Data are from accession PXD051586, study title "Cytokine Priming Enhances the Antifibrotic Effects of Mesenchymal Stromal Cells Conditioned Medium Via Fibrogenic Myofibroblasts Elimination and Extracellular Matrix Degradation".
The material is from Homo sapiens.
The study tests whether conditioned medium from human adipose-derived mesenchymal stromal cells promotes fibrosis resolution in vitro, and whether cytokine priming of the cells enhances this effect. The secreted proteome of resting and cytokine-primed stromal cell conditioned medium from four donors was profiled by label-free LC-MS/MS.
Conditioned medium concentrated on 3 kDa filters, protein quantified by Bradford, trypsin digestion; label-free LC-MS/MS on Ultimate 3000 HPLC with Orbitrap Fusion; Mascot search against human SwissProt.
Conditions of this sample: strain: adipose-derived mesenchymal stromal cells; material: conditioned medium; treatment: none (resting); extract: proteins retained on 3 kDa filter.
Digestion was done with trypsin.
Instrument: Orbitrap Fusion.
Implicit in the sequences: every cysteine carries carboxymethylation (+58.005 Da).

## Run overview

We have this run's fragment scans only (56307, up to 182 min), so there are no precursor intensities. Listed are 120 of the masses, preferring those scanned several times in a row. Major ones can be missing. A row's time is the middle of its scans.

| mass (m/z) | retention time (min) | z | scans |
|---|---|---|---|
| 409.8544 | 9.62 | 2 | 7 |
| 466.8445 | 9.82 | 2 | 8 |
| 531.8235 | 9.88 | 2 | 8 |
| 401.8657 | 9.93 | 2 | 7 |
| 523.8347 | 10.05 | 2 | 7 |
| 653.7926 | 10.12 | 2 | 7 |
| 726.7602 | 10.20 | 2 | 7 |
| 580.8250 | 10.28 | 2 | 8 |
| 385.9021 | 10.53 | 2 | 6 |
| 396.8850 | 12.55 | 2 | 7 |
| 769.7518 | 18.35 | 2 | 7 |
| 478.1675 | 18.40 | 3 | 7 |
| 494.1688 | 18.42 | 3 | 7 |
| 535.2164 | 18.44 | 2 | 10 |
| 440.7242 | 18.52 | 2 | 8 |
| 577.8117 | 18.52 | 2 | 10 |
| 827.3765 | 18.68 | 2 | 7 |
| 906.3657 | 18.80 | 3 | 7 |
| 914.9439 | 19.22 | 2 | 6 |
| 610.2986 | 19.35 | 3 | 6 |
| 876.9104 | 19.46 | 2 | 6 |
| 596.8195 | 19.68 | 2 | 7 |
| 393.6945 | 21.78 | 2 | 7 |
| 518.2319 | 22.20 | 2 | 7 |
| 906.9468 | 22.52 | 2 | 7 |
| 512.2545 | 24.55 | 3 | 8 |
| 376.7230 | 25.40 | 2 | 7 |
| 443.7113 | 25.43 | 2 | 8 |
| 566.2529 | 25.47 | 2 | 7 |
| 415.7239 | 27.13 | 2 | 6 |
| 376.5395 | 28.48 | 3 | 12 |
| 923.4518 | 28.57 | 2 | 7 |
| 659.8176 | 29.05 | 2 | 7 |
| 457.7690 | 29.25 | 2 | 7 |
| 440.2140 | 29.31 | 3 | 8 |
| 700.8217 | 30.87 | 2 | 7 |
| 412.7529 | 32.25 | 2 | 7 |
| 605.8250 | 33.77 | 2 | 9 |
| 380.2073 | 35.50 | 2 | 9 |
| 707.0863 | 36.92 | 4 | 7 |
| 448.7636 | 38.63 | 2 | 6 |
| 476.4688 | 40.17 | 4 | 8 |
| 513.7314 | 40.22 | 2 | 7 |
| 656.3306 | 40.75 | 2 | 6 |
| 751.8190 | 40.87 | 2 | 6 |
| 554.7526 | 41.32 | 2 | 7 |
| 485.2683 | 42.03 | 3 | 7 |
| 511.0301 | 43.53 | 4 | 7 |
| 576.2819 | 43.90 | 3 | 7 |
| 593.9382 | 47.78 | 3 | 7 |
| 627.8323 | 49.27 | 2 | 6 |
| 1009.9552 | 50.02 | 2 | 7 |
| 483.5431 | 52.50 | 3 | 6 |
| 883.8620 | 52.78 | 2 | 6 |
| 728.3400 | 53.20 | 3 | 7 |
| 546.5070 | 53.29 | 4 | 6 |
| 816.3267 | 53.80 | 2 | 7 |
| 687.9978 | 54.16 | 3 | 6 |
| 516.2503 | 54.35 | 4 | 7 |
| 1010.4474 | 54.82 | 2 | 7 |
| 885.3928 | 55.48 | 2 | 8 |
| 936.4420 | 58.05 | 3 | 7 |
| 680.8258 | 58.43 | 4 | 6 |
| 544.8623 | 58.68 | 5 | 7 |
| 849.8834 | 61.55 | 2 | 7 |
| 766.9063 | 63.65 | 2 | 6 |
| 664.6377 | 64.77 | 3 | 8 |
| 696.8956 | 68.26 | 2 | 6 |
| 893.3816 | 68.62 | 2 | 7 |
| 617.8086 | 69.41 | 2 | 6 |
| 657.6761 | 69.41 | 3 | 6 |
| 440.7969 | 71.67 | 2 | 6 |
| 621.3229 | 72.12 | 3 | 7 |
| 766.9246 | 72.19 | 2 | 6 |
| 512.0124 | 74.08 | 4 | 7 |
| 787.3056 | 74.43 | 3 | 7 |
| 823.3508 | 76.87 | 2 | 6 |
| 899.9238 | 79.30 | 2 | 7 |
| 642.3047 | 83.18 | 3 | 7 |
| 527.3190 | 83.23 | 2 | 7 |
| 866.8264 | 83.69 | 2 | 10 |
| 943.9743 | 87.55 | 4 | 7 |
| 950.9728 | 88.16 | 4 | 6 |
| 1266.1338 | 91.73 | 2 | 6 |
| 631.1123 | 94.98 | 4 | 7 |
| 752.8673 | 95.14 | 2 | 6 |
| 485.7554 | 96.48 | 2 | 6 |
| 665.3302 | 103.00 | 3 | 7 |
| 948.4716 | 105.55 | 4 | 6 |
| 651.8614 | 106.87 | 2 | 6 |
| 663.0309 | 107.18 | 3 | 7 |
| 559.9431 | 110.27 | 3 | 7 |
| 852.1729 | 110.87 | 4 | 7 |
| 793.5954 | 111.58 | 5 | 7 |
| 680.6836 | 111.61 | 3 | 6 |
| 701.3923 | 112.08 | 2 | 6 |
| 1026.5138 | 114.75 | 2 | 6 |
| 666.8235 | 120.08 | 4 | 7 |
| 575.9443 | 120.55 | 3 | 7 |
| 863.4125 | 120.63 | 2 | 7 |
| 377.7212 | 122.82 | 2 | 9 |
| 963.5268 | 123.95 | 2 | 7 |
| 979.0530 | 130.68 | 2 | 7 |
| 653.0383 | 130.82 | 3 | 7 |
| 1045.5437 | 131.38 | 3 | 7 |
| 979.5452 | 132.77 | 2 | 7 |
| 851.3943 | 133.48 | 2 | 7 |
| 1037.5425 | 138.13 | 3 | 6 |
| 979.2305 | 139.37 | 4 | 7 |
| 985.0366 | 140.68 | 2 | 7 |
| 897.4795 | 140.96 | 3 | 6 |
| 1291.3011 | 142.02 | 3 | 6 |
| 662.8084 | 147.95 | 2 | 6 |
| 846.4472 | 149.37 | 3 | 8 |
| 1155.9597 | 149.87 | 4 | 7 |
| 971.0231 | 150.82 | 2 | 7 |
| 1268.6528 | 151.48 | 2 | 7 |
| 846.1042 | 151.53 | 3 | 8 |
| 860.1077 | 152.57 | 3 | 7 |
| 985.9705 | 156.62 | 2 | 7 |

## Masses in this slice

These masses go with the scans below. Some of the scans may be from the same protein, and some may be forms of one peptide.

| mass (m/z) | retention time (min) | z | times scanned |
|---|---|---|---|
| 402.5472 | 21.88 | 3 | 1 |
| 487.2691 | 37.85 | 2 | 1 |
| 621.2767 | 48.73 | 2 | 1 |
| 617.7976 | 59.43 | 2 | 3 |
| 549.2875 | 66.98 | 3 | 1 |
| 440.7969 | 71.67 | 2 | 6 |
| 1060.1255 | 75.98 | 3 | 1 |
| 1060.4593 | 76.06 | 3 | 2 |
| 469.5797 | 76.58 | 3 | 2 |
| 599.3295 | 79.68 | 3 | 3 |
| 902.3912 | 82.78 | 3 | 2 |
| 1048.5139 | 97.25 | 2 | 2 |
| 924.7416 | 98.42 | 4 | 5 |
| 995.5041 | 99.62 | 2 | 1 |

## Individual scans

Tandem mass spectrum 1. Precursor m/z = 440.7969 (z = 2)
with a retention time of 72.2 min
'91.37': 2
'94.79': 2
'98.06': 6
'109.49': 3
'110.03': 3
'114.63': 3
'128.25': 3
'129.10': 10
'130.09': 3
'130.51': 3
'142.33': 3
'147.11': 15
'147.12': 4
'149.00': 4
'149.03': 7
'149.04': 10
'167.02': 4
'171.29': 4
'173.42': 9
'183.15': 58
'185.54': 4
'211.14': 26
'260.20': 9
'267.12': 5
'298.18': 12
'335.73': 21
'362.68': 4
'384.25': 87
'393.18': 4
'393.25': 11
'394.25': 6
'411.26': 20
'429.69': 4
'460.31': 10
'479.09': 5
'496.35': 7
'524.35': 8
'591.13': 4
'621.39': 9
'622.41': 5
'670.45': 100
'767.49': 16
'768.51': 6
Putative peptide: LPLPVTIK
Chance of being right: 60%
From: Ras-related protein Rab-40C (RAB40C, Q96S21), if the peptide is right
Peak assignments: y(1)-H2O 129.10, y(1)-NH3 130.09, y(1) 147.11, a(2) 183.15, b(2) 211.14, y(2) 260.20, PVT internal 298.18, y(6)++ 335.73, y(7)++ 384.25, LPVT internal 411.26, y(4) 460.31, b(6) 621.39, y(6) 670.45, y(7) 767.49

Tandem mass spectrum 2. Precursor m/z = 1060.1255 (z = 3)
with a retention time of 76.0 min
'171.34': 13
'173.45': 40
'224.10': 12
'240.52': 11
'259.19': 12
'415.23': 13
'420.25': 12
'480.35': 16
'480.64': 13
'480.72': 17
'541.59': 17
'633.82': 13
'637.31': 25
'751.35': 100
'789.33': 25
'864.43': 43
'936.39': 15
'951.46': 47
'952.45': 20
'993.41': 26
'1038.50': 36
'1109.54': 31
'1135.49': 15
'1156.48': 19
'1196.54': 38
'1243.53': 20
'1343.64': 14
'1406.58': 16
Putative peptide: VCGRGGGGSFGYSYGGGSGGGFSASSLGGGFGGGSR
Chance of being right: 90%
From: Keratin, type I cytoskeletal 9 (KRT9, P35527) (or a close relative), a common contaminant
Peak assignments: y(7) 637.31, y(9) 751.35, b(9) 789.33, y(10) 864.43, b(10) 936.39, y(11) 951.46, b(11) 993.41, y(12) 1038.50, y(13) 1109.54, b(12) 1156.48, y(14) 1196.54, b(13) 1243.53, y(15) 1343.64, b(14) 1406.58

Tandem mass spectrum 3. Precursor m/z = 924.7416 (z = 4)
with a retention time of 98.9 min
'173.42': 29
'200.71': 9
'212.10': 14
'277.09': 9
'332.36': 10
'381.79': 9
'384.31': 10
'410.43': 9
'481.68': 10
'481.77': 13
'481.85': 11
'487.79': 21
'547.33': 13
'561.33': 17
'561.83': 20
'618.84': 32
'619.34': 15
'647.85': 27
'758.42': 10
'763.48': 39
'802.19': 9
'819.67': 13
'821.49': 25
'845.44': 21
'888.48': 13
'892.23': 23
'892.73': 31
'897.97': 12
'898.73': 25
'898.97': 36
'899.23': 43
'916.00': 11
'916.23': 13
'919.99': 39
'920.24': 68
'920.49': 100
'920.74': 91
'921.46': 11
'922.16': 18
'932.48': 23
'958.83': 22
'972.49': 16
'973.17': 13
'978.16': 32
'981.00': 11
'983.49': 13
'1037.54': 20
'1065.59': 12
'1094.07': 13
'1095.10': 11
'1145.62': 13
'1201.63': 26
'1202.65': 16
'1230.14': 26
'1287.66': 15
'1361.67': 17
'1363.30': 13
Putative peptide: not identified

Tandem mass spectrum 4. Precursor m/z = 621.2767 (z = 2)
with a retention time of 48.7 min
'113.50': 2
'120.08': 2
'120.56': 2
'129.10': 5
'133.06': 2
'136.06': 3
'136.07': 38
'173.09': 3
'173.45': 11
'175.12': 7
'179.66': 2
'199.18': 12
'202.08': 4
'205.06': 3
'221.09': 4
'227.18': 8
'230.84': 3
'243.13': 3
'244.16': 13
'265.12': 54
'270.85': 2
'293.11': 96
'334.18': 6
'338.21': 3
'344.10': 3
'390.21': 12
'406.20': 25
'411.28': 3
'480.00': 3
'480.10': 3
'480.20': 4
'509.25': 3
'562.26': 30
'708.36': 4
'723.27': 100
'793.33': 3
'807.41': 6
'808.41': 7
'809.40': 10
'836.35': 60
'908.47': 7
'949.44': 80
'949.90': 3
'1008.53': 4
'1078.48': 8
Putative peptide: EYLCLDNSAR
Chance of being right: 60%
Lower-ranked matches: EYLLCDNSAR (15%); YELCLDNSAR (15%)
The order of two neighbouring residues is in doubt.
From: Cell surface hyaluronidase CEMIP2 (CEMIP2, Q9UHN6), if the peptide is right
Peak assignments (top candidate): immonium Y 136.07, y(1) 175.12, a(2) 265.12, b(2) 293.11, b(3) 406.20, y(5) 562.26, y(7) 836.35, y(8) 949.44

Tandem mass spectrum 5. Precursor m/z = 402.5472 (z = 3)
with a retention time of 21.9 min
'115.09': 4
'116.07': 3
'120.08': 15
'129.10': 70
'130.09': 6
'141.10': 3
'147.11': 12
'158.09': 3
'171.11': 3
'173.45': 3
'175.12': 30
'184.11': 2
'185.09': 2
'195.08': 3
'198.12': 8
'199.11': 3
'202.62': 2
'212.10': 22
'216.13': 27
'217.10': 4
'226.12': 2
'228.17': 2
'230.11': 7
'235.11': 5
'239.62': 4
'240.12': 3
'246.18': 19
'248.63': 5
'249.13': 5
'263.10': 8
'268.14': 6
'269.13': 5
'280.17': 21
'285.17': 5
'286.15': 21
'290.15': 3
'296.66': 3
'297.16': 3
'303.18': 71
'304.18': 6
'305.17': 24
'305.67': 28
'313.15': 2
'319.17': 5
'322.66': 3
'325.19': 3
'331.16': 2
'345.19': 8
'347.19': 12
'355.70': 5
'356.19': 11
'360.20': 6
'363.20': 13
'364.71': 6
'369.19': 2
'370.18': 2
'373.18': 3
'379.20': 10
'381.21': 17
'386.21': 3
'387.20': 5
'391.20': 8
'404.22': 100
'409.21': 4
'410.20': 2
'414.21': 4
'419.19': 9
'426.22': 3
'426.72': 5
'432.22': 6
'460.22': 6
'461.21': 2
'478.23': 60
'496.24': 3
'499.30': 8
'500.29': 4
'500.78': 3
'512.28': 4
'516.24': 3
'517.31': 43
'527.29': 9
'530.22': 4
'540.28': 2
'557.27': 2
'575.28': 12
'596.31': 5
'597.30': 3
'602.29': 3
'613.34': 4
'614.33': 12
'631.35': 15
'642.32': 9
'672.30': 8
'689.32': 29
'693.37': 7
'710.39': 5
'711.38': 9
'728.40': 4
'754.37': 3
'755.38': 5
Putative peptide: NKFDPSLTQR
Chance of being right: 85%
From: Alpha-2-antiplasmin (SERPINF2, P08697)
Peak assignments: immonium F 120.08, y(1)-NH3 158.09, y(1) 175.12, y(3)++ 202.62, b(2)-NH3 226.12, y(2)-H2O 285.17, y(2)-NH3 286.15, y(2) 303.18, b(3)-NH3 373.18, y(3)-H2O 386.21, y(3)-NH3 387.20, KFD internal 391.20, y(3) 404.22, y(4)-H2O 499.30, y(4) 517.31, b(5) 602.29, b(6)-NH3 672.30, b(6) 689.32

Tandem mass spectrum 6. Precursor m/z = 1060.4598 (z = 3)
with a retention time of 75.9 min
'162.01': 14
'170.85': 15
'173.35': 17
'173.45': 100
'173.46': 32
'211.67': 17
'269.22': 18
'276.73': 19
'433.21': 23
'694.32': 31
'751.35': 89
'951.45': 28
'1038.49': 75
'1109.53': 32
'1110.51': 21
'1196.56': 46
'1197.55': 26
Putative peptide: VCGRGGGGSFGYSYGGGSGGGFSASSLGGGFGGGSR isolated at M+1
Chance of being right: 60%
From: Keratin, type I cytoskeletal 9 (KRT9, P35527) (or a close relative), a common contaminant, if the peptide is right
Peak assignments: y(5) 433.21, y(8) 694.32, y(9) 751.35, y(11) 951.45, y(12) 1038.49, y(13) 1109.53, y(14) 1196.56

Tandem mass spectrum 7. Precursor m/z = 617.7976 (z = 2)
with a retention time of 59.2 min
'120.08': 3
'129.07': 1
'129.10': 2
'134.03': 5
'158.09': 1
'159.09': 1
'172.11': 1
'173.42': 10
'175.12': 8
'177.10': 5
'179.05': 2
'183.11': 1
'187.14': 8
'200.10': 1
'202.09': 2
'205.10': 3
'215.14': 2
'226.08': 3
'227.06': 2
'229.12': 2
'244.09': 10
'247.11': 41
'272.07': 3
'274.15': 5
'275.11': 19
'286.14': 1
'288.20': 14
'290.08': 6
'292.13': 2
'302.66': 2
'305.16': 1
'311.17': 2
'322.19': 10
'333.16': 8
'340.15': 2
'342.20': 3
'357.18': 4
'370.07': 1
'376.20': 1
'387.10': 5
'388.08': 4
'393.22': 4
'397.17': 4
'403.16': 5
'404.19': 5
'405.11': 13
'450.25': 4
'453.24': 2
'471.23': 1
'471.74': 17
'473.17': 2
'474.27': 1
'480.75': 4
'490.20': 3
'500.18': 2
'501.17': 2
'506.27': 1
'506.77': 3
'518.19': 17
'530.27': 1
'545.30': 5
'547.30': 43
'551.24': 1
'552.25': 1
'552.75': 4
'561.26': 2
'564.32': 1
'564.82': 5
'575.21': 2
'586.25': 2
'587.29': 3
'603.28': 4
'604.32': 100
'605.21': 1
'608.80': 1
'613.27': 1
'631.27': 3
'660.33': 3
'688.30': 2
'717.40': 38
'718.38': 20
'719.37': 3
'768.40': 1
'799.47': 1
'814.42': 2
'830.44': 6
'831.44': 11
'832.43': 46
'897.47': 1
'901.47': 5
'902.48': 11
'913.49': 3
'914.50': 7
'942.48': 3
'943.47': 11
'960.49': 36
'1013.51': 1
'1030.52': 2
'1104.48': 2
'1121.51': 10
Putative peptide: LCQDLGPGAFR
Chance of being right: 99%
From: Alpha-2-antiplasmin (SERPINF2, P08697)
Peak assignments: immonium F 120.08, GA internal 129.07, y(1)-NH3 158.09, y(1) 175.12, DL internal 229.12, QD internal 244.09, a(2) 247.11, y(5)++ 274.15, b(2) 275.11, DLG internal 286.14, CQ internal 290.08, y(6)++ 302.66, y(2)-NH3 305.16, y(2) 322.19, QDL internal 357.18, y(3)-NH3 376.20, y(3) 393.22, b(3) 403.16, CQD internal 405.11, y(4) 450.25, y(9)-H2O++ 471.74, y(9)++ 480.75, a(4) 490.20, b(4)-H2O 500.18, b(4)-NH3 501.17, b(4) 518.19, y(5)-NH3 530.27, y(5) 547.30, y(10)-H2O++ 552.25, y(10)-NH3++ 552.75, y(10)++ 561.26, y(6)-NH3 587.29, a(5) 603.28, y(6) 604.32, p-H2O++ 608.80, b(5)-H2O 613.27, b(5) 631.27, b(6) 688.30, y(8)-H2O 814.42, y(8) 832.43, y(9)-H2O 942.48, y(9)-NH3 943.47, y(9) 960.49, y(10)-NH3 1104.48, y(10) 1121.51
Looks chimeric with: GFQALGDAADIR, charge 2, m/z 617.31; its peaks: b(2) 205.10, y(2) 288.20, b(3) 333.16, b(4) 404.19, y(4) 474.27, y(5) 545.30, y(6) 660.33, y(8) 830.44, y(9) 901.47

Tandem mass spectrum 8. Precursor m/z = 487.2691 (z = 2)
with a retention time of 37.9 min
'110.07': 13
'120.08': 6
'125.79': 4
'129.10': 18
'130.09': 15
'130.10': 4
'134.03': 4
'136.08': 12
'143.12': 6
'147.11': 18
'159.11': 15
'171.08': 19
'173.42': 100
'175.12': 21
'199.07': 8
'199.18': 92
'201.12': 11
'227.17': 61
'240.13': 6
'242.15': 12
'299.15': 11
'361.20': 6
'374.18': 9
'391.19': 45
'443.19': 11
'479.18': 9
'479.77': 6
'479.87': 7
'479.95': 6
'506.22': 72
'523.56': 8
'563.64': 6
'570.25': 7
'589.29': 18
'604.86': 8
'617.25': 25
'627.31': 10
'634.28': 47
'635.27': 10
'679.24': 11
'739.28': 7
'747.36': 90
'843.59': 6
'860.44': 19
Putative peptide: LLLQN[Deamidated]TDR
Chance of being right: 99%
From: Inter-alpha-trypsin inhibitor heavy chain H4 (ITIH4, Q3T052, Bos taurus), a common contaminant
Peak assignments: y(1) 175.12, a(2) 199.18, b(2) 227.17, LQ internal 242.15, y(6)++ 374.18, y(3) 391.19, y(4) 506.22, y(5)-NH3 617.25, y(5) 634.28, y(6) 747.36, y(7) 860.44

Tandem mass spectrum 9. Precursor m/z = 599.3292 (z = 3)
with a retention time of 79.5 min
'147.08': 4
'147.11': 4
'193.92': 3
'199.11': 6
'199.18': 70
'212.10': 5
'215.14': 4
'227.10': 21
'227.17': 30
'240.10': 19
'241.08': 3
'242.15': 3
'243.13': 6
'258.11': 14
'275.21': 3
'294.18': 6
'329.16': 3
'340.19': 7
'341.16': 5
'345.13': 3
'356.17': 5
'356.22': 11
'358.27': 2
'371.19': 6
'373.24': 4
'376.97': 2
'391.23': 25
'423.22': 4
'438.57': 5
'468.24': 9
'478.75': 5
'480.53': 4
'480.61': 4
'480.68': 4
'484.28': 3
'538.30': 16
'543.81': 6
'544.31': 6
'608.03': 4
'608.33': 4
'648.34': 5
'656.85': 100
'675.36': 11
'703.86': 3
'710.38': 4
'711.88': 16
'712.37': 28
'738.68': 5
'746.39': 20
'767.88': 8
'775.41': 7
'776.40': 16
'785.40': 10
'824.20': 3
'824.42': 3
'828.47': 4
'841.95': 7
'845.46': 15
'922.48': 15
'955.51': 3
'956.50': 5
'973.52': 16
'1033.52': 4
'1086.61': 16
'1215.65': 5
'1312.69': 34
Putative peptide: LLEQPEIQVAHFPFK
Chance of being right: 99%
From: Alpha-2-antiplasmin (SERPINF2, P08697)
Peak assignments: y(1) 147.11, PE-CO internal 199.11, a(2) 199.18, LE-CO internal 215.14, PE internal 227.10, b(2) 227.17, EQ-H2O internal 240.10, IQ internal 242.15, LE internal 243.13, EQ internal 258.11, y(2) 294.18, PEI internal 340.19, AHF internal 356.17, b(3) 356.22, LEQ internal 371.19, y(3) 391.23, LEQP internal 468.24, y(8)-NH3++ 478.75, b(4) 484.28, y(4) 538.30, y(9)++ 543.81, y(9)++ iso1 544.31, y(10)++ 608.33, y(11)-NH3++ 648.34, y(11)++ 656.85, y(5) 675.36, b(6) 710.38, y(12)-H2O++ 711.88, y(12)-NH3++ 712.37, y(6) 746.39, y(13)-H2O++ 776.40, y(13)++ 785.40, y(14)++ 841.95, y(7) 845.46, y(8)-NH3 956.50, y(8) 973.52, y(9) 1086.61, y(10) 1215.65, y(11) 1312.69

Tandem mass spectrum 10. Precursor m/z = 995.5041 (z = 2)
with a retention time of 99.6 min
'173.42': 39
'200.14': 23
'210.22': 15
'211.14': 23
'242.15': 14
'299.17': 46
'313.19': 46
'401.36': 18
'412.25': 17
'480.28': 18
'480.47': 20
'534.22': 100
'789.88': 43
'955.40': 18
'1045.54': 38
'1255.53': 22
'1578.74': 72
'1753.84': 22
Putative peptide: AIGAVPLIQGEYMIPCEK
Chance of being right: 90%
From: Cathepsin D (CTSD, P07339)
Peak assignments: PL internal 211.14, b(3) 242.15, IQG internal 299.17, b(4) 313.19, b(5) 412.25, y(4) 534.22, y(13)++ 789.88, y(10) 1255.53, y(13) 1578.74

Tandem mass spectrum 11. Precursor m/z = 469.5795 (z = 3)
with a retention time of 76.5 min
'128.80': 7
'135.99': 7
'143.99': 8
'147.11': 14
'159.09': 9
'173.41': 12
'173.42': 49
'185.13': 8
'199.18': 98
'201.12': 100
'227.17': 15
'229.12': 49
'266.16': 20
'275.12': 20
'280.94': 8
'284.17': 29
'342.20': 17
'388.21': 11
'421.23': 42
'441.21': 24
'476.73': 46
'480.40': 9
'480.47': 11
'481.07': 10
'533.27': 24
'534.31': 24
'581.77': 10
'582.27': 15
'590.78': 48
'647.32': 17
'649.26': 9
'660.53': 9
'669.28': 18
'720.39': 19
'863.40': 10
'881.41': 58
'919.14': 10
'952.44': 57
Putative peptide: LLDIACWIHHK
Chance of being right: 99%
From: Cathepsin D (CTSD, P07339)
Peak assignments: y(1) 147.11, immonium W 159.09, IA internal 185.13, a(2) 199.18, LD-CO internal 201.12, b(2) 227.17, LD internal 229.12, y(2)-H2O 266.16, HH internal 275.12, y(2) 284.17, b(3) 342.20, IHH internal 388.21, y(3) 421.23, y(6)++ 441.21, y(7)++ 476.73, y(8)++ 533.27, y(4) 534.31, y(9)-H2O++ 581.77, y(9)-NH3++ 582.27, y(9)++ 590.78, y(10)++ 647.32, y(5) 720.39, y(6) 881.41, y(7) 952.44

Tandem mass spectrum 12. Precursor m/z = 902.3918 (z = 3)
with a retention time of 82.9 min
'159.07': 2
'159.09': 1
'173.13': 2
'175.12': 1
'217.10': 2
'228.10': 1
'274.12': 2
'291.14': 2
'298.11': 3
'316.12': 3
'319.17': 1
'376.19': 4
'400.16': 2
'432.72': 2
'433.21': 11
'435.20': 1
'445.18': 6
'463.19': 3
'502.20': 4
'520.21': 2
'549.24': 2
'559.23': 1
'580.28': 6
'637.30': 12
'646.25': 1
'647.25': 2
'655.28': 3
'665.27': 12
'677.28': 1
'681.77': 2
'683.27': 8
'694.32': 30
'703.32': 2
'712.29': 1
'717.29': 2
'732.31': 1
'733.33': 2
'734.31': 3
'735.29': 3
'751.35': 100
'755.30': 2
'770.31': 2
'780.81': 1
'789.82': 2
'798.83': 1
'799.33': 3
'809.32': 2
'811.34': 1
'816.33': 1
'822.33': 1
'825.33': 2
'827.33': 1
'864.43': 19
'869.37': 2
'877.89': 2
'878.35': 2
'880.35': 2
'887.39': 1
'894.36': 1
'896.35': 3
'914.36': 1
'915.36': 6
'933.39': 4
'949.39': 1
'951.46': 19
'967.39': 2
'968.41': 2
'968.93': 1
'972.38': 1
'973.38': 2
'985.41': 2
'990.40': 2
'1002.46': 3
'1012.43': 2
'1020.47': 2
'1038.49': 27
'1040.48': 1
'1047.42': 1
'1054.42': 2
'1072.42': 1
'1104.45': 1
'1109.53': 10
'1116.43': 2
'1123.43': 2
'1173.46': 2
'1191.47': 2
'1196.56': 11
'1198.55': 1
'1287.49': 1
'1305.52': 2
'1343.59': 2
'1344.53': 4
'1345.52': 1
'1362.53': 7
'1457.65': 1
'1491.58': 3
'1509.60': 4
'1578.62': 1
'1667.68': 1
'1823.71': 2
Against scan 2, this peptide measures about 473.20 Da lighter. The peaks in common include scan 2's y(7), y(9), y(10), y(11), y(12), y(13) and y(14). Shifted by that mass: that scan's b(9) to 316.12 (b(5) here), b(10) to 463.19 (b(6) here), b(11) to 520.21 (b(7) here), b(12) to 683.27 (b(8) here).
Putative peptide: GGGGSFGYSYGGGSGGGFSASSLGGGFGGGSR
Chance of being right: 99%
From: Keratin, type I cytoskeletal 9 (KRT9, P35527) (or a close relative), a common contaminant
Peak assignments: SA internal 159.07, y(1) 175.12, b(5)-H2O 298.11, b(5) 316.12, y(3) 319.17, y(4) 376.19, y(10)++ 432.72, y(5) 433.21, b(6)-H2O 445.18, b(6) 463.19, b(7)-H2O 502.20, b(7) 520.21, y(6) 580.28, y(7) 637.30, a(8) 655.28, b(8)-H2O 665.27, b(8) 683.27, y(8) 694.32, y(9)-H2O 733.33, y(9) 751.35, b(9) 770.31, y(10) 864.43, y(22)-H2O++ 877.89, b(10)-H2O 915.36, y(11) 951.46, b(11)-H2O 972.38, b(11) 990.40, y(12)-H2O 1020.47, y(12) 1038.49, b(12) 1047.42, b(13) 1104.45, y(13) 1109.53, b(14)-H2O 1173.46, b(14) 1191.47, y(14) 1196.56, b(16)-H2O 1287.49, b(16) 1305.52, b(17)-H2O 1344.53, b(17) 1362.53, b(18)-H2O 1491.58, b(18) 1509.60, b(19)-H2O 1578.62, b(20) 1667.68, b(22)-H2O 1823.71

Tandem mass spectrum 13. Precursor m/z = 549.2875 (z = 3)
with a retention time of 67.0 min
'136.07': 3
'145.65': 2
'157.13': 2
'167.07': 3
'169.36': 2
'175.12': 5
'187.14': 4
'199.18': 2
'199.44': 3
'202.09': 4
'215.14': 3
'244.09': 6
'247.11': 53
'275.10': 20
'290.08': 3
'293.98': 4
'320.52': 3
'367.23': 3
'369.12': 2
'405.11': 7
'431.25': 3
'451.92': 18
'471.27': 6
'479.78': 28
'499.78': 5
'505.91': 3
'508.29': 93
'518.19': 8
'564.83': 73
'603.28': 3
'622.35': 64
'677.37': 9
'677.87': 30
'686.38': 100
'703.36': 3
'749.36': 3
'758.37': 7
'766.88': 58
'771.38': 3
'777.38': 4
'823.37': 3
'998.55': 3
Against scan 7, this peptide measures about 411.26 Da heavier. The peaks in common include that scan's b(2), b(4) and y(1). Moved by the same mass, divided by the ion's charge: scan 7's y(5)++ to 479.78 (y(9)++ here), y(6)++ to 508.29 (y(10)++ here), y(9)++ to 686.38 (y(13)++ here), y(10)++ to 766.88 (y(14)++ here).
Putative peptide: LCQDLGPGAFRLAAR
Chance of being right: 99%
From: Alpha-2-antiplasmin (SERPINF2, P08697)
Peak assignments: y(1) 175.12, QD internal 244.09, a(2) 247.11, b(2) 275.10, CQ internal 290.08, y(6)++ 367.23, CQD internal 405.11, y(8)++ 431.25, y(9)-NH3++ 471.27, y(9)++ 479.78, y(10)-NH3++ 499.78, y(10)++ 508.29, b(4) 518.19, y(11)++ 564.83, y(12)++ 622.35, y(13)-H2O++ 677.37, y(13)-NH3++ 677.87, y(13)++ 686.38, y(14)-NH3++ 758.37, y(14)++ 766.88, y(10)-NH3 998.55

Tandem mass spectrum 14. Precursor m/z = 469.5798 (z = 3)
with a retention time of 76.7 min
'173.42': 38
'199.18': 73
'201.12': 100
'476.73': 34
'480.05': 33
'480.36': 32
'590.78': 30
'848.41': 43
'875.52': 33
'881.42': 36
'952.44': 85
Same precursor as scan 11 and at about the same time. Recurring here: that scan's y(6), y(7), y(7)++ and y(9)++.
Putative peptide: LLDIACWIHHK
Chance of being right: 90%
From: Cathepsin D (CTSD, P07339)
Peak assignments: a(2) 199.18, y(7)++ 476.73, y(9)++ 590.78, y(6) 881.42, y(7) 952.44

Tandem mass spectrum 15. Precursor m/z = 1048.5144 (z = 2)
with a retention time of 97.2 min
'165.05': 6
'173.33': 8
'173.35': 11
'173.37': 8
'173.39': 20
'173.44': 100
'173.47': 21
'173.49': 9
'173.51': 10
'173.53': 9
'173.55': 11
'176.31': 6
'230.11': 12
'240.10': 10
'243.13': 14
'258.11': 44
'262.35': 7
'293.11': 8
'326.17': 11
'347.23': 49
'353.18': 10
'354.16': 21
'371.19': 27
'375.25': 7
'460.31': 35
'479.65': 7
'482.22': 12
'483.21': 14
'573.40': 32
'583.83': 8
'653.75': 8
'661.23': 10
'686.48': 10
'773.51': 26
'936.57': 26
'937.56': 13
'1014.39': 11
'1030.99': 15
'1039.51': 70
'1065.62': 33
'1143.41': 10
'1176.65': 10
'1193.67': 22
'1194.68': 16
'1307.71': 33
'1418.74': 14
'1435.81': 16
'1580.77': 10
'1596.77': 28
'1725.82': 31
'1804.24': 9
Putative peptide: QEIECQNQEYSLLLSIK
Chance of being right: 99%
From: Keratin, type I cytoskeletal 9 (KRT9, P35527) (or a close relative), a common contaminant
Peak assignments: a(2) 230.11, b(2)-H2O 240.10, EI internal 243.13, b(2) 258.11, EY internal 293.11, y(3) 347.23, b(3)-H2O 353.18, b(3)-NH3 354.16, b(3) 371.19, y(4) 460.31, b(4)-H2O 482.22, b(4)-NH3 483.21, y(5) 573.40, y(6) 686.48, y(7) 773.51, y(8) 936.57, b(8)-NH3 1014.39, p-H2O++ 1039.51, y(9) 1065.62, b(9)-NH3 1143.41, y(10)-NH3 1176.65, y(10) 1193.67, y(11) 1307.71, y(12)-NH3 1418.74, y(13) 1596.77, y(14) 1725.82

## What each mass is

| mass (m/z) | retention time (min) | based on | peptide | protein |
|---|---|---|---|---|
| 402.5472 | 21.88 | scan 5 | NKFDPSLTQR | SERPINF2 |
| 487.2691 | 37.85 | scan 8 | LLLQN[Deamidated]TDR | ITIH4 of Bos taurus, a contaminant |
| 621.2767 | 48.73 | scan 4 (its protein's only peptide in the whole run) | EYLCLDNSAR (uncertain) | CEMIP2, if the peptide is right (rests on one peptide) |
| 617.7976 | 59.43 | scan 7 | LCQDLGPGAFR | SERPINF2 |
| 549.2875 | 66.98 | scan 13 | LCQDLGPGAFRLAAR | SERPINF2 |
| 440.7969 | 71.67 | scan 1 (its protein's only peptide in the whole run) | LPLPVTIK (uncertain) | RAB40C, if the peptide is right (rests on one peptide) |
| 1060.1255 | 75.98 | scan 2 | VCGRGGGGSFGYSYGGGSGGGFSASSLGGGFGGGSR | KRT9 (or a close relative), a contaminant |
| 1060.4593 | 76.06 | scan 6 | VCGRGGGGSFGYSYGGGSGGGFSASSLGGGFGGGSR isolated at M+1 (uncertain) | KRT9 (or a close relative), a contaminant, if the peptide is right |
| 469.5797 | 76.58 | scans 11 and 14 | LLDIACWIHHK | CTSD |
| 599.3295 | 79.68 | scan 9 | LLEQPEIQVAHFPFK | SERPINF2 |
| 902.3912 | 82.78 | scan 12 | GGGGSFGYSYGGGSGGGFSASSLGGGFGGGSR | KRT9 (or a close relative), a contaminant |
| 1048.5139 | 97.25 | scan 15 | QEIECQNQEYSLLLSIK | KRT9 (or a close relative), a contaminant |
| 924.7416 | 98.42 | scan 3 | unknown | - |
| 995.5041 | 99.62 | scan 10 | AIGAVPLIQGEYMIPCEK | CTSD |

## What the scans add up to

- Scans 2, 12 and 15: 3 peptides of Keratin, type I cytoskeletal 9 (KRT9, P35527), a common contaminant. These scans cover residues 60-95 and 428-444 of its 623 residues. Scan 6 may belong here too.
- Scans 5, 7, 9 and 13: 4 peptides of Alpha-2-antiplasmin (SERPINF2, P08697). These scans cover residues 151-165, 243-252 and 279-293 of its 491 residues.
- Scans 10, 11 and 14: 2 peptides of Cathepsin D (CTSD, P07339). These scans cover residues 112-122 and 314-331 of its 412 residues.